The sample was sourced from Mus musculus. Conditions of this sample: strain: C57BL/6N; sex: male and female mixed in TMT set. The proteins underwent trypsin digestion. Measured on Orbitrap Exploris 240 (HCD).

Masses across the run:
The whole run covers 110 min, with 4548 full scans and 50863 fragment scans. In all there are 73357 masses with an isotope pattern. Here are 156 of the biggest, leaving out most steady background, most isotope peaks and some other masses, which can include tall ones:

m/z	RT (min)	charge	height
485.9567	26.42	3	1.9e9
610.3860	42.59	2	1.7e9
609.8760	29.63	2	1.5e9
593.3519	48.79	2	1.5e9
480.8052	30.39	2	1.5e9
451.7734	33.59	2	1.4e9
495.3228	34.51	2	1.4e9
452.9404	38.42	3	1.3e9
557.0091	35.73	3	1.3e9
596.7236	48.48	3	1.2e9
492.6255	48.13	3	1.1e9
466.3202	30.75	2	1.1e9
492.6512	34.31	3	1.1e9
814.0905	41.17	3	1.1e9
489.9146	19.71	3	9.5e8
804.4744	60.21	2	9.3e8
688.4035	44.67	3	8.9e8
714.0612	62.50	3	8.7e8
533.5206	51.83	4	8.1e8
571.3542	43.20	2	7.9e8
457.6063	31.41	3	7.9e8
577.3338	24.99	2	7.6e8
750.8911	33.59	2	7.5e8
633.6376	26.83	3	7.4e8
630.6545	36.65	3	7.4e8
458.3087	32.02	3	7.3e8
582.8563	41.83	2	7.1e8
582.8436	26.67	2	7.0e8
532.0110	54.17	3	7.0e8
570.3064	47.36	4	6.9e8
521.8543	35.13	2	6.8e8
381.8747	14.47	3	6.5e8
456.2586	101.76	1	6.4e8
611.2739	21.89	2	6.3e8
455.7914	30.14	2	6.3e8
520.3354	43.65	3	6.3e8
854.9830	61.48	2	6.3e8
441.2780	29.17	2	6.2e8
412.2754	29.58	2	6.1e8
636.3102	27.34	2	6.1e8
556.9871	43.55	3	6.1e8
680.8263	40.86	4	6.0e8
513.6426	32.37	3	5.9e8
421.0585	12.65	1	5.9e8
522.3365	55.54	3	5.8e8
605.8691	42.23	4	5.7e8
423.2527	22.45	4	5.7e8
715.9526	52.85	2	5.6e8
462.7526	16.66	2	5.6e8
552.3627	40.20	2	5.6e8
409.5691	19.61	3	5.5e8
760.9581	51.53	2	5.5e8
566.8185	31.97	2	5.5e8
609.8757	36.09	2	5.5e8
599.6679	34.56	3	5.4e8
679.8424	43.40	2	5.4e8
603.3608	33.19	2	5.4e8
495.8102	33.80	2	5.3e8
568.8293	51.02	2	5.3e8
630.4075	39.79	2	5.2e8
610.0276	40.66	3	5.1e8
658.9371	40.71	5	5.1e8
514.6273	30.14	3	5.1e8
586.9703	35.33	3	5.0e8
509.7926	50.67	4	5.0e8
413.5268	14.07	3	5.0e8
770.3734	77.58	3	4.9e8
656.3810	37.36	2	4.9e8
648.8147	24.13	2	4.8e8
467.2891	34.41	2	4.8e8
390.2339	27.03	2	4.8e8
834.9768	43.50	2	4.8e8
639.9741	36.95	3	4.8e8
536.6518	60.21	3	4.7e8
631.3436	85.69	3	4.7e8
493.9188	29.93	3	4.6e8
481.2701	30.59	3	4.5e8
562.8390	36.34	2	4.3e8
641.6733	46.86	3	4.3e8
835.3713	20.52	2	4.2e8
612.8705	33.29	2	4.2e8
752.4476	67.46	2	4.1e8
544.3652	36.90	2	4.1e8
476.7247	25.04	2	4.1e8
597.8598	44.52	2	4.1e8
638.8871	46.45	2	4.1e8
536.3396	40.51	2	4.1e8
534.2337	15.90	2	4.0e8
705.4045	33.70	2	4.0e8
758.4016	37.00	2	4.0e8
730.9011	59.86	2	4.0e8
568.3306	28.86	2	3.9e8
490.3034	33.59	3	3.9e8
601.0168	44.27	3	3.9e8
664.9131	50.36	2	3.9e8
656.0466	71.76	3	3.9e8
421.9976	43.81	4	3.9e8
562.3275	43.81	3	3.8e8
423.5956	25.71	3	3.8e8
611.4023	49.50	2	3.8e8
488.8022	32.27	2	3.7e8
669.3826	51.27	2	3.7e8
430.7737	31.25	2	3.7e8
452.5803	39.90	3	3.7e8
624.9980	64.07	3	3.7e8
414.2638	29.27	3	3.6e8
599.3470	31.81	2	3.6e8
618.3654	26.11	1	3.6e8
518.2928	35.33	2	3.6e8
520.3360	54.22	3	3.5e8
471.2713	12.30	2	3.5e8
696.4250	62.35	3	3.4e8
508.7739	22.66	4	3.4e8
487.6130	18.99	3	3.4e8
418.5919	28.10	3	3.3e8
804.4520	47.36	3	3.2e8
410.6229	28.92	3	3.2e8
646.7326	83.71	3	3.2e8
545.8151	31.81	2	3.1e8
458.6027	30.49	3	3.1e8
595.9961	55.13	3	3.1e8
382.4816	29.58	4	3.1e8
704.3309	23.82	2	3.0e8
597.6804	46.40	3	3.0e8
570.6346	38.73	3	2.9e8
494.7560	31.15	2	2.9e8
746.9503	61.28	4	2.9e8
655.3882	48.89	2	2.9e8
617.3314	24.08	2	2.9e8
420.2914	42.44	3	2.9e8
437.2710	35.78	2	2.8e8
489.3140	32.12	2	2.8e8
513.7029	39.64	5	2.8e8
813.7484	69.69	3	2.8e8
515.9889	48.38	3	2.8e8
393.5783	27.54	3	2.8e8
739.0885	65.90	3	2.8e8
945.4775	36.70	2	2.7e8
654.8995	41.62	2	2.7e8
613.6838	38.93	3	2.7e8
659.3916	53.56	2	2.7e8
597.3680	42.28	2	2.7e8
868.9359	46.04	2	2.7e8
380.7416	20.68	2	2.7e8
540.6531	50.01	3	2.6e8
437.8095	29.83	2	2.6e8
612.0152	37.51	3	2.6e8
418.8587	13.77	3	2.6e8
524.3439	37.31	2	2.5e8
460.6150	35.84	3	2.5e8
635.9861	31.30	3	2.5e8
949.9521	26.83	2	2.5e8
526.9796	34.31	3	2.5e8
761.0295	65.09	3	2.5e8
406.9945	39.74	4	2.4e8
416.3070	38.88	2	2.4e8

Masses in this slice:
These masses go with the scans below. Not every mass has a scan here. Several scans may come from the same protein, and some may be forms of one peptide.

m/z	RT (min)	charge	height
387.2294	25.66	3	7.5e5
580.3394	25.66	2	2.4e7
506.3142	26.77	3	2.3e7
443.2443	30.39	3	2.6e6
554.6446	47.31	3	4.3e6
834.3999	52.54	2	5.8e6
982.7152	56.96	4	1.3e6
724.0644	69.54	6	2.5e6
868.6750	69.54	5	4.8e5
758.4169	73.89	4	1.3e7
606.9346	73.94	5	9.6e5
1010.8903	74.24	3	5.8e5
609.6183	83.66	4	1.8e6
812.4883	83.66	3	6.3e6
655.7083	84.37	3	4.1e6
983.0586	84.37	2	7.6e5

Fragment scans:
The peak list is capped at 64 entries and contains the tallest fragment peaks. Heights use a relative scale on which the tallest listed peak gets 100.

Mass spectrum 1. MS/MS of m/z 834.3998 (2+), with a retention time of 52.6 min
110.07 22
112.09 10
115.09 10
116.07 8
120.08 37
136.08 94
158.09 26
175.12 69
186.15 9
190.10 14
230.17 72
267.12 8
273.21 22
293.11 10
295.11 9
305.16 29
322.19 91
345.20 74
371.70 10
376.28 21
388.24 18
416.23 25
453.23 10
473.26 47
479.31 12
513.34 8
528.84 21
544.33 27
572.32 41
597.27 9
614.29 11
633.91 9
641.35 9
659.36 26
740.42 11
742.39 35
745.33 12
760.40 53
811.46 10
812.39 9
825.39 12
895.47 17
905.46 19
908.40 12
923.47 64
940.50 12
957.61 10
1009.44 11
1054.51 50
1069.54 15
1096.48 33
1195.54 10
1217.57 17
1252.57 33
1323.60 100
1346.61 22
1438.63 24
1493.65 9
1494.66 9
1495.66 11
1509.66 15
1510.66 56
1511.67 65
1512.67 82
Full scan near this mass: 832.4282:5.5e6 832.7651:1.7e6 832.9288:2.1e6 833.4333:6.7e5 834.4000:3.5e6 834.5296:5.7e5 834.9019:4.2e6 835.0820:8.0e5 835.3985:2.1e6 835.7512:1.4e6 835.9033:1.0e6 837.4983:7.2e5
Suggested sequence: (tmt)-DAGVSTYMYEFR
Confidence in the match: secure
From: Carboxylesterase 1C (Ces1c, P23953)
Marked peaks: 112.09 [Imm-R-NH3], 120.08 [Imm-F], 136.08 [Imm-Y], 158.09 [y1-NH3+], 175.12 [y1+], 230.17 [tag ion], 267.12 [YM-CO internal], 293.11 [YE internal], 295.11 [YM internal], 305.16 [y2-NH3+], 322.19 [y2+], 345.20 [b1+], 388.24 [a2+], 416.23 [b2+], 473.26 [b3+], 544.33 [a4+], 572.32 [b4+], 597.27 [y4-NH3+], 614.29 [y4+], 641.35 [b5-H2O+], 659.36 [b5+], 742.39 [b6-H2O+], 745.33 [y5+], 760.40 [b6+], 825.39 [prec-H2O++], 895.47 [a7+], 905.46 [b7-H2O+], 908.40 [y6+], 923.47 [b7+], 1009.44 [y7+], 1054.51 [b8+], 1096.48 [y8+], 1195.54 [y9+], 1217.57 [b9+], 1252.57 [y10+], 1323.60 [y11+], 1346.61 [b10+]
Probably mixed in: (tmt)-TVYFAEEVQC(cam)EGNSFHK(tmt) [z=3] - 376.28 [y1+], 513.34 [y2+], 740.42 [b4+], 811.46 [b5+], 940.50 [b6+], 1069.54 [b7+]

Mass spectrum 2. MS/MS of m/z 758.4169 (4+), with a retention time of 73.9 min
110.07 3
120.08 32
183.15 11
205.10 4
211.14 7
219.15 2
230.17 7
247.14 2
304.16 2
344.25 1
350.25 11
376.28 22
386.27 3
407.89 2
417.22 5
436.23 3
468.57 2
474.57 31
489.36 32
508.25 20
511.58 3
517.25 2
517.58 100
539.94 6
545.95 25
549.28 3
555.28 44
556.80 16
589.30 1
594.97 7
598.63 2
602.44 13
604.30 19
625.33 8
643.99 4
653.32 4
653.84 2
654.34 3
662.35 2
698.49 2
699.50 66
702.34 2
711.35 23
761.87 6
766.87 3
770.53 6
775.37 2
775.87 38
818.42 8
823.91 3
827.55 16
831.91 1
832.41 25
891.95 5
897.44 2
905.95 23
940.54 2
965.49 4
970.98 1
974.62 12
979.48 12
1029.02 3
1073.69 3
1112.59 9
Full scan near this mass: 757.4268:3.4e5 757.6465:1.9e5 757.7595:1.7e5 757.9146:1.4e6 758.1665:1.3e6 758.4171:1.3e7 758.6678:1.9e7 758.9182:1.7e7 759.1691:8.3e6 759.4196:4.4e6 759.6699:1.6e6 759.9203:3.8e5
Suggested sequence: (tmt)-RPQTVEGDHGDEIFFVFGAPLLK(tmt)
Confidence in the match: secure
From: Carboxylesterase 1C (Ces1c, P23953)
Marked peaks: 110.07 [Imm-H], 120.08 [Imm-F], 183.15 [PL-CO internal], 205.10 [FG internal], 211.14 [PL internal], 219.15 [FV-CO internal], 230.17 [tag ion], 247.14 [FV internal], 304.16 [VFG internal], 350.25 [y4++], 376.28 [y1+], 386.27 [b1+], 417.22 [b9+++], 436.23 [b10+++], 474.57 [b11+++], 489.36 [y2+], 517.58 [b12+++], 555.28 [b13+++], 556.80 [b8++], 602.44 [y3+], 604.30 [b14+++], 625.33 [b9++], 653.32 [b15+++], 653.84 [b10++], 654.34 [b10++ 13C], 699.50 [y4+], 702.34 [b11-H2O++], 711.35 [b11++], 766.87 [b12-H2O++], 770.53 [y5+], 775.87 [b12++], 823.91 [b13-NH3++], 827.55 [y6+], 832.41 [b13++], 897.44 [b14-NH3++], 905.95 [b14++], 940.54 [b6+], 970.98 [b15-NH3++], 974.62 [y7+], 979.48 [b15++], 1029.02 [b16++], 1073.69 [y8+], 1112.59 [b8+]

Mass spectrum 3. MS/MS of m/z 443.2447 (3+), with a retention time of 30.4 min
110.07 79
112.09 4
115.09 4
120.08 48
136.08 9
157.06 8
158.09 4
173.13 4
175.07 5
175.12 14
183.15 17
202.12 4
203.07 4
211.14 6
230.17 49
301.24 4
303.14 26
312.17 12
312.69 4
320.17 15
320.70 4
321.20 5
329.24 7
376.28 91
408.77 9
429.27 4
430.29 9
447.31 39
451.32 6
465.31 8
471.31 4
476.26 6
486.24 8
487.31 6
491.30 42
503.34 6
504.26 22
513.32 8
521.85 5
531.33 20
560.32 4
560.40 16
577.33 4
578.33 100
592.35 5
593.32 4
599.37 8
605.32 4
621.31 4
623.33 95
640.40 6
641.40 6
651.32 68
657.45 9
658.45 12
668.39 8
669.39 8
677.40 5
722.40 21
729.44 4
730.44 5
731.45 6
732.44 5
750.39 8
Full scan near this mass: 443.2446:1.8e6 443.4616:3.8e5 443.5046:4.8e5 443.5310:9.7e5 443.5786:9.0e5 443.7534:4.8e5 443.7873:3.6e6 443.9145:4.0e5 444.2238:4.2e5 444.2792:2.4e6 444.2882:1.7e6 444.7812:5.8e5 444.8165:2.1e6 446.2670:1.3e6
Suggested sequence: YRPSFVSDK(tmt)
Confidence in the match: secure
From: Carboxylesterase 1C (Ces1c, P23953)
Marked peaks: 112.09 [Imm-R-NH3], 120.08 [Imm-F], 136.08 [Imm-Y], 175.07 [SD-CO internal], 203.07 [SD internal], 230.17 [tag ion], 303.14 [b2-NH3+], 320.17 [b2+], 376.28 [y1+], 476.26 [a4+], 486.24 [b4-H2O+], 491.30 [y2+], 504.26 [b4+], 560.32 [y3-H2O+], 578.33 [y3+], 623.33 [a5+], 651.32 [b5+], 677.40 [y4+], 722.40 [a6+], 750.39 [b6+]

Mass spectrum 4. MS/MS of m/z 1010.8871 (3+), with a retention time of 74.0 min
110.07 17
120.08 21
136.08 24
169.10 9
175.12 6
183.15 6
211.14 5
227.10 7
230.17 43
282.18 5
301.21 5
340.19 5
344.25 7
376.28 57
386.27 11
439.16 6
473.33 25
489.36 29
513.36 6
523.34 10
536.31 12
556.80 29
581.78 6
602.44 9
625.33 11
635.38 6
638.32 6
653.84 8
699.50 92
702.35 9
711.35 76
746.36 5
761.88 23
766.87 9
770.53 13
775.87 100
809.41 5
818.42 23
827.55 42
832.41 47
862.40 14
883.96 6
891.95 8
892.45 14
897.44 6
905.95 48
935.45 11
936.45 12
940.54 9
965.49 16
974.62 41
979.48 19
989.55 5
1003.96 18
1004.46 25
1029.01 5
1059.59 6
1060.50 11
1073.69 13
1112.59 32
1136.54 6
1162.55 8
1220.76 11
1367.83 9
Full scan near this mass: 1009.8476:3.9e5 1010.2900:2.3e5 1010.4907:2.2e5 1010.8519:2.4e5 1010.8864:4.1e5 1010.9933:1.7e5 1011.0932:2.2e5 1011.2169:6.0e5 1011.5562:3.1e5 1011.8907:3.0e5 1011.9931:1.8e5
Same neutral mass as scan 2, at another charge and at about the same time. Shared peaks include that scan's y1+, y2+, y3+, y4+, y5+, y6+, y7+ and y8+.
Suggested sequence: (tmt)-RPQTVEGDHGDEIFFVFGAPLLK(tmt)
Confidence in the match: secure
From: Carboxylesterase 1C (Ces1c, P23953)
Marked peaks: 110.07 [Imm-H], 120.08 [Imm-F], 169.10 [AP internal], 183.15 [PL-CO internal], 211.14 [PL internal], 230.17 [tag ion], 282.18 [APL internal], 376.28 [y1+], 386.27 [b1+], 439.16 [EGDH internal], 489.36 [y2+], 556.80 [b8++], 602.44 [y3+], 625.33 [b9++], 653.84 [b10++], 699.50 [y4+], 702.35 [b11-H2O++], 711.35 [b11++], 766.87 [b12-H2O++], 770.53 [y5+], 775.87 [b12++], 827.55 [y6+], 832.41 [b13++], 897.44 [b14-NH3++], 905.95 [b14++], 940.54 [b6+], 974.62 [y7+], 979.48 [b15++], 1029.01 [b16++], 1073.69 [y8+], 1112.59 [b8+], 1220.76 [y9+], 1367.83 [y10+]

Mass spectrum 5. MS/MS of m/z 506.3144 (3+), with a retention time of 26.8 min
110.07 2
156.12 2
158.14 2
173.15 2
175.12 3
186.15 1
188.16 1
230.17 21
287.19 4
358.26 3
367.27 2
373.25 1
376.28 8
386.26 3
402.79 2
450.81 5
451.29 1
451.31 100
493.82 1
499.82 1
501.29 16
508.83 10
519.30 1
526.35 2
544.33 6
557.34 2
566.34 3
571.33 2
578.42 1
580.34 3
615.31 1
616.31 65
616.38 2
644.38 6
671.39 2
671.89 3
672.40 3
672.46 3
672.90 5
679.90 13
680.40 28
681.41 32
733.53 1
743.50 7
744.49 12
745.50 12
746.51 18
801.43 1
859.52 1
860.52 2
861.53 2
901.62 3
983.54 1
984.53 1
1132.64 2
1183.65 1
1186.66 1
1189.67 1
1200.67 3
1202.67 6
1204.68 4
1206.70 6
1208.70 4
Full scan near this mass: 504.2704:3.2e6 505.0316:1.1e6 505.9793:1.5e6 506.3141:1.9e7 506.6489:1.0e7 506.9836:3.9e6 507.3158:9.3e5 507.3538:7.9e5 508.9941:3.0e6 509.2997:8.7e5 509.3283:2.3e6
Suggested sequence: (tmt)-GVDDPAK(tmt)K(tmt)
Confidence in the match: secure
From: Carboxylesterase 1C (Ces1c, P23953)
Marked peaks: 230.17 [tag ion], 287.19 [b1+], 358.26 [a2+], 367.27 [y2++], 376.28 [y1+], 386.26 [b2+], 402.79 [y3++], 451.31 [y4++], 499.82 [y5-H2O++], 501.29 [b3+], 508.83 [y5++], 526.35 [PAK(tmt) internal], 557.34 [y6-H2O++], 566.34 [y6++], 571.33 [b7++], 616.31 [b4+], 733.53 [y2+], 901.62 [y4+]

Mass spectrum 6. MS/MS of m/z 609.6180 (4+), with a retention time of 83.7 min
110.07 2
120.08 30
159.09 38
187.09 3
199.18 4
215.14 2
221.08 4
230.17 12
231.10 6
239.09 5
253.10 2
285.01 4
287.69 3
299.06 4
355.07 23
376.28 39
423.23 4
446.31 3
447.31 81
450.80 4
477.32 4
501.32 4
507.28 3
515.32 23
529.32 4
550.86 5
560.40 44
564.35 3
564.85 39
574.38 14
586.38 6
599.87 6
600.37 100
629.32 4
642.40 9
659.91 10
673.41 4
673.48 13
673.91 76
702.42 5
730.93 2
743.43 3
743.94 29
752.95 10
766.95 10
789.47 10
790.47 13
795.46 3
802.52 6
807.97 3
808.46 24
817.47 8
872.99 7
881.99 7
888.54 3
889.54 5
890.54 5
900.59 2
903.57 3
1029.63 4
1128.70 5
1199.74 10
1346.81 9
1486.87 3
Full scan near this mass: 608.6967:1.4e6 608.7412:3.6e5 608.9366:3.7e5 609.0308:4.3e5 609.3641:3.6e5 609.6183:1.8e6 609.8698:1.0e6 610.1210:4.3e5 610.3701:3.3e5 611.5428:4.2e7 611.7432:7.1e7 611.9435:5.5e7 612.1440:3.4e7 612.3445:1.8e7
Suggested sequence: (tmt)-LK(tmt)AEEVAFWTELLAK(tmt)
Confidence in the match: secure
From: Carboxylesterase 1C (Ces1c, P23953)
Marked peaks: 120.08 [Imm-F], 159.09 [Imm-W], 230.17 [tag ion], 231.10 [TE internal], 376.28 [y1+], 447.31 [y2+], 450.80 [b4++], 515.32 [b5++], 560.40 [y3+], 564.85 [b6++], 600.37 [b7++], 673.48 [y4+], 673.91 [b8++], 766.95 [b9++], 802.52 [y5+], 808.46 [b10-H2O++], 817.47 [b10++], 872.99 [b11-H2O++], 881.99 [b11++], 900.59 [b4+], 903.57 [y6+], 1029.63 [b5+], 1128.70 [b6+], 1199.74 [b7+], 1346.81 [b8+]

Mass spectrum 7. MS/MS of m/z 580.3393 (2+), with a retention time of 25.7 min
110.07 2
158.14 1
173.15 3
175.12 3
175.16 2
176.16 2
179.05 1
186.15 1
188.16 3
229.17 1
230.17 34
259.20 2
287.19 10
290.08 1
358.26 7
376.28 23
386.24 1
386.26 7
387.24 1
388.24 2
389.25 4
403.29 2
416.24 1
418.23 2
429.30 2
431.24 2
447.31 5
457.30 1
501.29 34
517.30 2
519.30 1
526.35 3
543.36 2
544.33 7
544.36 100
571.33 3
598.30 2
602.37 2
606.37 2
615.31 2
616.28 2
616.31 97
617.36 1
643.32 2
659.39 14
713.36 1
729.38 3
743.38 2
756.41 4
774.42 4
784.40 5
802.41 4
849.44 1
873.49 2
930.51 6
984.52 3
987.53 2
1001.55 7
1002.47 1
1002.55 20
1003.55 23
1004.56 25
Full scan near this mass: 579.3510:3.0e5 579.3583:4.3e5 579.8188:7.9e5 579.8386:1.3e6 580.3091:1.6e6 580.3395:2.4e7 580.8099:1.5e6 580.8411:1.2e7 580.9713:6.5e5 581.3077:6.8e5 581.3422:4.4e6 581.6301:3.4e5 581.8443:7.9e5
Relative to scan 5, this peptide measures about 357.26 Da lighter. The peaks in common include that scan's b1+, b2+, b3+, b4+ and y1+. Shifted by that mass: that scan's y4+ to 544.36 (y3+ here).
Suggested sequence: (tmt)-GVDDPAK(tmt)
Confidence in the match: secure
From: Carboxylesterase 1C (Ces1c, P23953)
Marked peaks: 230.17 [tag ion], 259.20 [a1+], 287.19 [b1+], 358.26 [a2+], 376.28 [y1+], 386.26 [b2+], 429.30 [y2-H2O+], 447.31 [y2+], 501.29 [b3+], 526.35 [y3-H2O+], 544.36 [y3+], 571.33 [prec-H2O++], 598.30 [b4-H2O+], 616.31 [b4+], 659.39 [y4+], 713.36 [b5+], 756.41 [y5-H2O+], 774.42 [y5+], 784.40 [b6+], 873.49 [y6+]
Probably mixed in: (tmt)-GMVPDQAGR [z=2] - 175.12 [y1+], 418.23 [b2+], 431.24 [y4+], 517.30 [b3+], 643.32 [y6+], 729.38 [b5+]

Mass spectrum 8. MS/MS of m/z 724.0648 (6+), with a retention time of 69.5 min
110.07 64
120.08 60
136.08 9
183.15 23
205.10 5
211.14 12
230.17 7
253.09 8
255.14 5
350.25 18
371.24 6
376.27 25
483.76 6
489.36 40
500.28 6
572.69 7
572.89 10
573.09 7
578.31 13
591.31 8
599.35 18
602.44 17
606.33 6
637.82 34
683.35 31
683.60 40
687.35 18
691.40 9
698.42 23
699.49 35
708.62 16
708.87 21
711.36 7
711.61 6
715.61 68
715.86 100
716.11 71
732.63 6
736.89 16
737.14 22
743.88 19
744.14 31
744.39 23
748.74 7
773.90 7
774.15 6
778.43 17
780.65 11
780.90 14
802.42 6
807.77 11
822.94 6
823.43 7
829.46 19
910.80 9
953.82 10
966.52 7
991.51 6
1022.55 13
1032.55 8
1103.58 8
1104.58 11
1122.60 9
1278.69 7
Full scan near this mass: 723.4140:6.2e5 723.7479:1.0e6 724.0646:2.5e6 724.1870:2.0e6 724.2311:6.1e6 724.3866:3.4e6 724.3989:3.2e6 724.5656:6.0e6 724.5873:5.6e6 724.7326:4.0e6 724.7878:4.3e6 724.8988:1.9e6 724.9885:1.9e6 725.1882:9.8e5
Against scan 4, the neutral mass is about 1308.71 Da heavier. Shared peaks include scan 4's y1+, y2+, y3+ and y4+.
Suggested sequence: (tmt)-YRPSFVSDK(tmt)RPQTVEGDHGDEIFFVFGAPLLK(tmt)
Confidence in the match: probable
From: Carboxylesterase 1C (Ces1c, P23953)
Marked peaks: 110.07 [Imm-H], 120.08 [Imm-F], 136.08 [Imm-Y], 230.17 [tag ion], 350.25 [y4++], 376.27 [y1+], 489.36 [y2+], 591.31 [b8++], 602.44 [y3+], 699.49 [y4+], 807.77 [b17+++], 910.80 [b20+++], 953.82 [b21+++], 991.51 [b22+++]

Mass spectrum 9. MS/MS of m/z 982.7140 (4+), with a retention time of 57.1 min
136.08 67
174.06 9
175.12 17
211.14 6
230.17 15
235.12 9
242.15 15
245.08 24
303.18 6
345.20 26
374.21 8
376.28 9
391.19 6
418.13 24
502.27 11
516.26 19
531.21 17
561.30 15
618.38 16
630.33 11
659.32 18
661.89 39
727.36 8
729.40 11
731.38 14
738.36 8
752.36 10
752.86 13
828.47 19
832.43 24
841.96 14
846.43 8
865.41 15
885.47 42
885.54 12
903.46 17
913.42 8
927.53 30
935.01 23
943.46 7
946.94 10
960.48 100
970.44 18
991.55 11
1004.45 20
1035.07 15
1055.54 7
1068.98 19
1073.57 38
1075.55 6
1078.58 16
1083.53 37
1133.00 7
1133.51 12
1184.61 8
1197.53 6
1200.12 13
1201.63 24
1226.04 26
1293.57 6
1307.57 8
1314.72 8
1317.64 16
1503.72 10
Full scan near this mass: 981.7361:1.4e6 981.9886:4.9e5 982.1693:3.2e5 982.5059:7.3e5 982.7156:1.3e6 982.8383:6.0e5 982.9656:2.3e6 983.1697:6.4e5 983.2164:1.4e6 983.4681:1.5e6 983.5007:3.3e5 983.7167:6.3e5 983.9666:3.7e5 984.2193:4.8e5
Suggested sequence: (tmt)-N(deam)GNPNGEGLPHWPEYDEQEGYLQIGATTQQAQR
Confidence in the match: secure
From: Carboxylesterase 1C (Ces1c, P23953)
Marked peaks: 136.08 [Imm-Y], 175.12 [y1+], 211.14 [LP internal], 230.17 [tag ion], 235.12 [PH internal], 242.15 [LQ internal], 245.08 [DE internal], 303.18 [y2+], 345.20 [b1+], 374.21 [y3+], 502.27 [y4+], 516.26 [b3+], 630.33 [y5+], 659.32 [b11++], 727.36 [b5+], 731.38 [y6+], 752.36 [b12++], 752.86 [b12++ 13C], 832.43 [y7+], 865.41 [b14++], 903.46 [y8+], 913.42 [b7+], 943.46 [y9-NH3+], 946.94 [b15++], 960.48 [y9+], 970.44 [b8+], 1004.45 [b16++], 1068.98 [b17++], 1073.57 [y10+], 1083.53 [b9+], 1133.00 [b18++], 1133.51 [b18++ 13C], 1184.61 [y11-NH3+], 1197.53 [b19++], 1201.63 [y11+], 1226.04 [b20++], 1307.57 [b21++], 1314.72 [y12+], 1317.64 [b11+], 1503.72 [b12+]

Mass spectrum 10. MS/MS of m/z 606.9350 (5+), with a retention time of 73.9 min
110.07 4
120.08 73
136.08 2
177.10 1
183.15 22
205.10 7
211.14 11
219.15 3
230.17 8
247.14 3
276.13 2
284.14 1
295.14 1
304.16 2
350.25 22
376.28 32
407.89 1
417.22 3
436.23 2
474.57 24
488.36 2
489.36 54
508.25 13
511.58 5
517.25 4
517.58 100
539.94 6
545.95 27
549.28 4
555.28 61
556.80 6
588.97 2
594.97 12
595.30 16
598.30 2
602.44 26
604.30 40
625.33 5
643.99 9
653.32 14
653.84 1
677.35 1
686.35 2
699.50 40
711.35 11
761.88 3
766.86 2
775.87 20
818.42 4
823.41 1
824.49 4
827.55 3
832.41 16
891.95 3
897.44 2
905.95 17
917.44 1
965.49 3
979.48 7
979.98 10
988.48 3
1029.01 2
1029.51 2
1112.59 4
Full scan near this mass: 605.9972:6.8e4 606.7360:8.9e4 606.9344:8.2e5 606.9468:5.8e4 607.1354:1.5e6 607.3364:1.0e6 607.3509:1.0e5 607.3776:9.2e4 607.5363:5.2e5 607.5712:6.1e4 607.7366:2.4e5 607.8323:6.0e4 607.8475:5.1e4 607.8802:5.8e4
The same neutral mass as scan 2, at another charge and at about the same time. The peaks in common include that scan's b15+++, b16++, y1+, y2+, y3+, y4+, y4++ and y6+.
Suggested sequence: (tmt)-RPQTVEGDHGDEIFFVFGAPLLK(tmt)
Confidence in the match: secure
From: Carboxylesterase 1C (Ces1c, P23953)
Marked peaks: 110.07 [Imm-H], 120.08 [Imm-F], 177.10 [FG-CO internal], 183.15 [PL-CO internal], 205.10 [FG internal], 211.14 [PL internal], 219.15 [FV-CO internal], 230.17 [tag ion], 247.14 [FV internal], 276.13 [FGA internal], 295.14 [FF internal], 304.16 [VFG internal], 350.25 [y4++], 376.28 [y1+], 417.22 [b9+++], 436.23 [b10+++], 474.57 [b11+++], 489.36 [y2+], 517.58 [b12+++], 555.28 [b13+++], 556.80 [b8++], 602.44 [y3+], 604.30 [b14+++], 625.33 [b9++], 653.32 [b15+++], 653.84 [b10++], 686.35 [b16+++], 699.50 [y4+], 711.35 [b11++], 766.86 [b12-H2O++], 775.87 [b12++], 823.41 [b13-H2O++], 827.55 [y6+], 832.41 [b13++], 897.44 [b14-NH3++], 905.95 [b14++], 979.48 [b15++], 979.98 [b15++ 13C], 1029.01 [b16++], 1029.51 [b16++ 13C], 1112.59 [b8+]

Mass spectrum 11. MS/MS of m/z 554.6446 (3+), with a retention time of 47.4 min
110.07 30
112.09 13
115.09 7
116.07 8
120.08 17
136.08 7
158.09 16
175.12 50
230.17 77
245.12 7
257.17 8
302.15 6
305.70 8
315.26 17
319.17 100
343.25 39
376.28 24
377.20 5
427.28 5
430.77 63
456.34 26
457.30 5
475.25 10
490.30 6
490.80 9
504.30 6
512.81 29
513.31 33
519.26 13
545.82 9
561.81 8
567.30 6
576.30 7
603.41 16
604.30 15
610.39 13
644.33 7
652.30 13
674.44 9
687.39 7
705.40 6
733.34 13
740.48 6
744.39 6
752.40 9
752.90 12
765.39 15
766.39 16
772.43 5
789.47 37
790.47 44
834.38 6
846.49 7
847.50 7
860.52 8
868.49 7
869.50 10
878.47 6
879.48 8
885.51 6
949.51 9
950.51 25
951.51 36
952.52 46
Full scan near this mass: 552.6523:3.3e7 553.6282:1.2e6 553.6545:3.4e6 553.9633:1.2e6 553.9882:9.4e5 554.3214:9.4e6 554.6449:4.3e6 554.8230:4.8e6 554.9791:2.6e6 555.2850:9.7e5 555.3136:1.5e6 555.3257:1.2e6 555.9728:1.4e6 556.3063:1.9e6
Suggested sequence: (tmt)-MNEETASLLLRR
Confidence in the match: probable
From: Carboxylesterase 1C (Ces1c, P23953)
Marked peaks: 112.09 [Imm-R-NH3], 158.09 [y1-NH3+], 175.12 [y1+], 230.17 [tag ion], 427.28 [y3-NH3+], 475.25 [b2+], 576.30 [a3+], 604.30 [b3+], 733.34 [b4+], 740.48 [y6-NH3+], 834.38 [b5+]
Probably mixed in: (tmt)-LIFADGSR [z=2] - 319.17 [y3+], 456.34 [b2+], 603.41 [b3+], 652.30 [y6+], 674.44 [b4+], 765.39 [y7+], 789.47 [b5+], 846.49 [b6+]

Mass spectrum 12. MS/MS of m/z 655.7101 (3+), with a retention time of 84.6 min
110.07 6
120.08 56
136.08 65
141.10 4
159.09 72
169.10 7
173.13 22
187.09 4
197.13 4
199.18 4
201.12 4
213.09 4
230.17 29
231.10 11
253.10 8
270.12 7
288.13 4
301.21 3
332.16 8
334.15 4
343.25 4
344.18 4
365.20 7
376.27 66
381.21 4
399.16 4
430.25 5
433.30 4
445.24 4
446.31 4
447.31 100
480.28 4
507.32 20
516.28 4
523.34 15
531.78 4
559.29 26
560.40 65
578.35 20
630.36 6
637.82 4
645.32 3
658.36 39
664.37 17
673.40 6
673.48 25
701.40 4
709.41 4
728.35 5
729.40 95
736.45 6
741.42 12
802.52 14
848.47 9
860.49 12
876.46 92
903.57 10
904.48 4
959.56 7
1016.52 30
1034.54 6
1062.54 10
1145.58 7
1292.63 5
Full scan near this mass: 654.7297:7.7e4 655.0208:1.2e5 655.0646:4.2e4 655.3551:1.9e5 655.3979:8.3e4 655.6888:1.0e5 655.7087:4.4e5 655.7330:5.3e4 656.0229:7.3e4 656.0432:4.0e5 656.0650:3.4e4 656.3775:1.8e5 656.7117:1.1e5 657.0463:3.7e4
Against scan 6, the neutral mass is about 470.33 Da lighter. Shared peaks include scan 6's y1+, y2+, y3+, y4+, y5+ and y6+. Moved by the same mass: scan 6's b4+ to 430.25 (b2+ here), b5+ to 559.29 (b3+ here), b6+ to 658.36 (b4+ here), b7+ to 729.40 (b5+ here), b8+ to 876.46 (b6+ here).
Suggested sequence: (tmt)-AEEVAFWTELLAK(tmt)
Confidence in the match: secure
From: Carboxylesterase 1C (Ces1c, P23953)
Marked peaks: 120.08 [Imm-F], 159.09 [Imm-W], 213.09 [TE-H2O internal], 230.17 [tag ion], 231.10 [TE internal], 270.12 [WT-H2O internal], 288.13 [WT internal], 301.21 [b1+], 334.15 [FW internal], 344.18 [TEL internal], 376.27 [y1+], 430.25 [b2+], 447.31 [y2+], 559.29 [b3+], 560.40 [y3+], 630.36 [a4+], 658.36 [b4+], 673.48 [y4+], 701.40 [a5+], 729.40 [b5+], 802.52 [y5+], 848.47 [a6+], 876.46 [b6+], 903.57 [y6+], 1034.54 [a7+], 1062.54 [b7+], 1145.58 [b8-H2O+], 1292.63 [b9+]
Probably mixed in: (tmt)-MFGVPVVVAVNVFK(tmt) [z=3] - 523.34 [y2+], 664.37 [b4+], 736.45 [y4+], 860.49 [b6+], 959.56 [b7+]

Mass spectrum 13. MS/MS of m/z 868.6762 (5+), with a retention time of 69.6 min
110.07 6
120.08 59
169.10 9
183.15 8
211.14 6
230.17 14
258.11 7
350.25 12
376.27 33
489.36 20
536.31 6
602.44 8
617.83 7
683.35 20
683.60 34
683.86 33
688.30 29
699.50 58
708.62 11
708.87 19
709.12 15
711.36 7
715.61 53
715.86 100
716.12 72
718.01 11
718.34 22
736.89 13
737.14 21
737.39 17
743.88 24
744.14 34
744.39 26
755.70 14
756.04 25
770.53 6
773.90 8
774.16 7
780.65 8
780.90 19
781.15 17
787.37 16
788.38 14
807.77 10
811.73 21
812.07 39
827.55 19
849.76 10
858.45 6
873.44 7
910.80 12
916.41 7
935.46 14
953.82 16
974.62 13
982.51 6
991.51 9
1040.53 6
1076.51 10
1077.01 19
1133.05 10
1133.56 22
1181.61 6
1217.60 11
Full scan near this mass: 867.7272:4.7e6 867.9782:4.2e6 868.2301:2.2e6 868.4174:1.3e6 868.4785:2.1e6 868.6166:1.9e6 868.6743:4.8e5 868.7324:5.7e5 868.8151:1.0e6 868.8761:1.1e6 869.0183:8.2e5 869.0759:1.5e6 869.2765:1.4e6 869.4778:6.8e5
Same neutral mass as scan 8, in a different charge state and at about the same time. Shared peaks include scan 8's b20+++, b21+++, b22+++, y1+, y2+, y3+, y4+ and y4++.
Suggested sequence: (tmt)-YRPSFVSDK(tmt)RPQTVEGDHGDEIFFVFGAPLLK(tmt)
Confidence in the match: probable
From: Carboxylesterase 1C (Ces1c, P23953)
Marked peaks: 110.07 [Imm-H], 120.08 [Imm-F], 230.17 [tag ion], 350.25 [y4++], 376.27 [y1+], 489.36 [y2+], 602.44 [y3+], 699.50 [y4+], 770.53 [y5+], 807.77 [b17+++], 827.55 [y6+], 910.80 [b20+++], 953.82 [b21+++], 974.62 [y7+], 991.51 [b22+++], 1040.53 [b23+++], 1181.61 [b8+]

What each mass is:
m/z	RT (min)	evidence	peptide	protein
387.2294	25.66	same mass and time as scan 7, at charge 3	(tmt)-GVDDPAK(tmt)	Ces1c
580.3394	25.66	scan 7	(tmt)-GVDDPAK(tmt)	Ces1c
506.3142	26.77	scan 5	(tmt)-GVDDPAK(tmt)K(tmt)	Ces1c
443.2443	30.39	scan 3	YRPSFVSDK(tmt)	Ces1c
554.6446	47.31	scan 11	(tmt)-MNEETASLLLRR	Ces1c
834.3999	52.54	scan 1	(tmt)-DAGVSTYMYEFR	Ces1c
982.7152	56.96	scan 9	(tmt)-N(deam)GNPNGEGLPHWPEYDEQEGYLQIGATTQQAQR	Ces1c
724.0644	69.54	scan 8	(tmt)-YRPSFVSDK(tmt)RPQTVEGDHGDEIFFVFGAPLLK(tmt)	Ces1c
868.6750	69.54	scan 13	(tmt)-YRPSFVSDK(tmt)RPQTVEGDHGDEIFFVFGAPLLK(tmt)	Ces1c
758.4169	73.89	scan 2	(tmt)-RPQTVEGDHGDEIFFVFGAPLLK(tmt)	Ces1c
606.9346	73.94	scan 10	(tmt)-RPQTVEGDHGDEIFFVFGAPLLK(tmt)	Ces1c
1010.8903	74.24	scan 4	(tmt)-RPQTVEGDHGDEIFFVFGAPLLK(tmt)	Ces1c
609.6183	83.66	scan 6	(tmt)-LK(tmt)AEEVAFWTELLAK(tmt)	Ces1c
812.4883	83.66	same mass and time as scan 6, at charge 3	(tmt)-LK(tmt)AEEVAFWTELLAK(tmt)	Ces1c
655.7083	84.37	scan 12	(tmt)-AEEVAFWTELLAK(tmt)	Ces1c
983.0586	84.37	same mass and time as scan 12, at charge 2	(tmt)-AEEVAFWTELLAK(tmt)	Ces1c

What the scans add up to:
- Scans 1, 2, 3, 4, 5, 6, 7, 8, 9, 10, 11, 12 and 13: 10 peptides of Carboxylesterase 1C (Ces1c, P23953). These scans cover residues 360-371, 393-400, 426-469 and 493-540 of its 554 residues.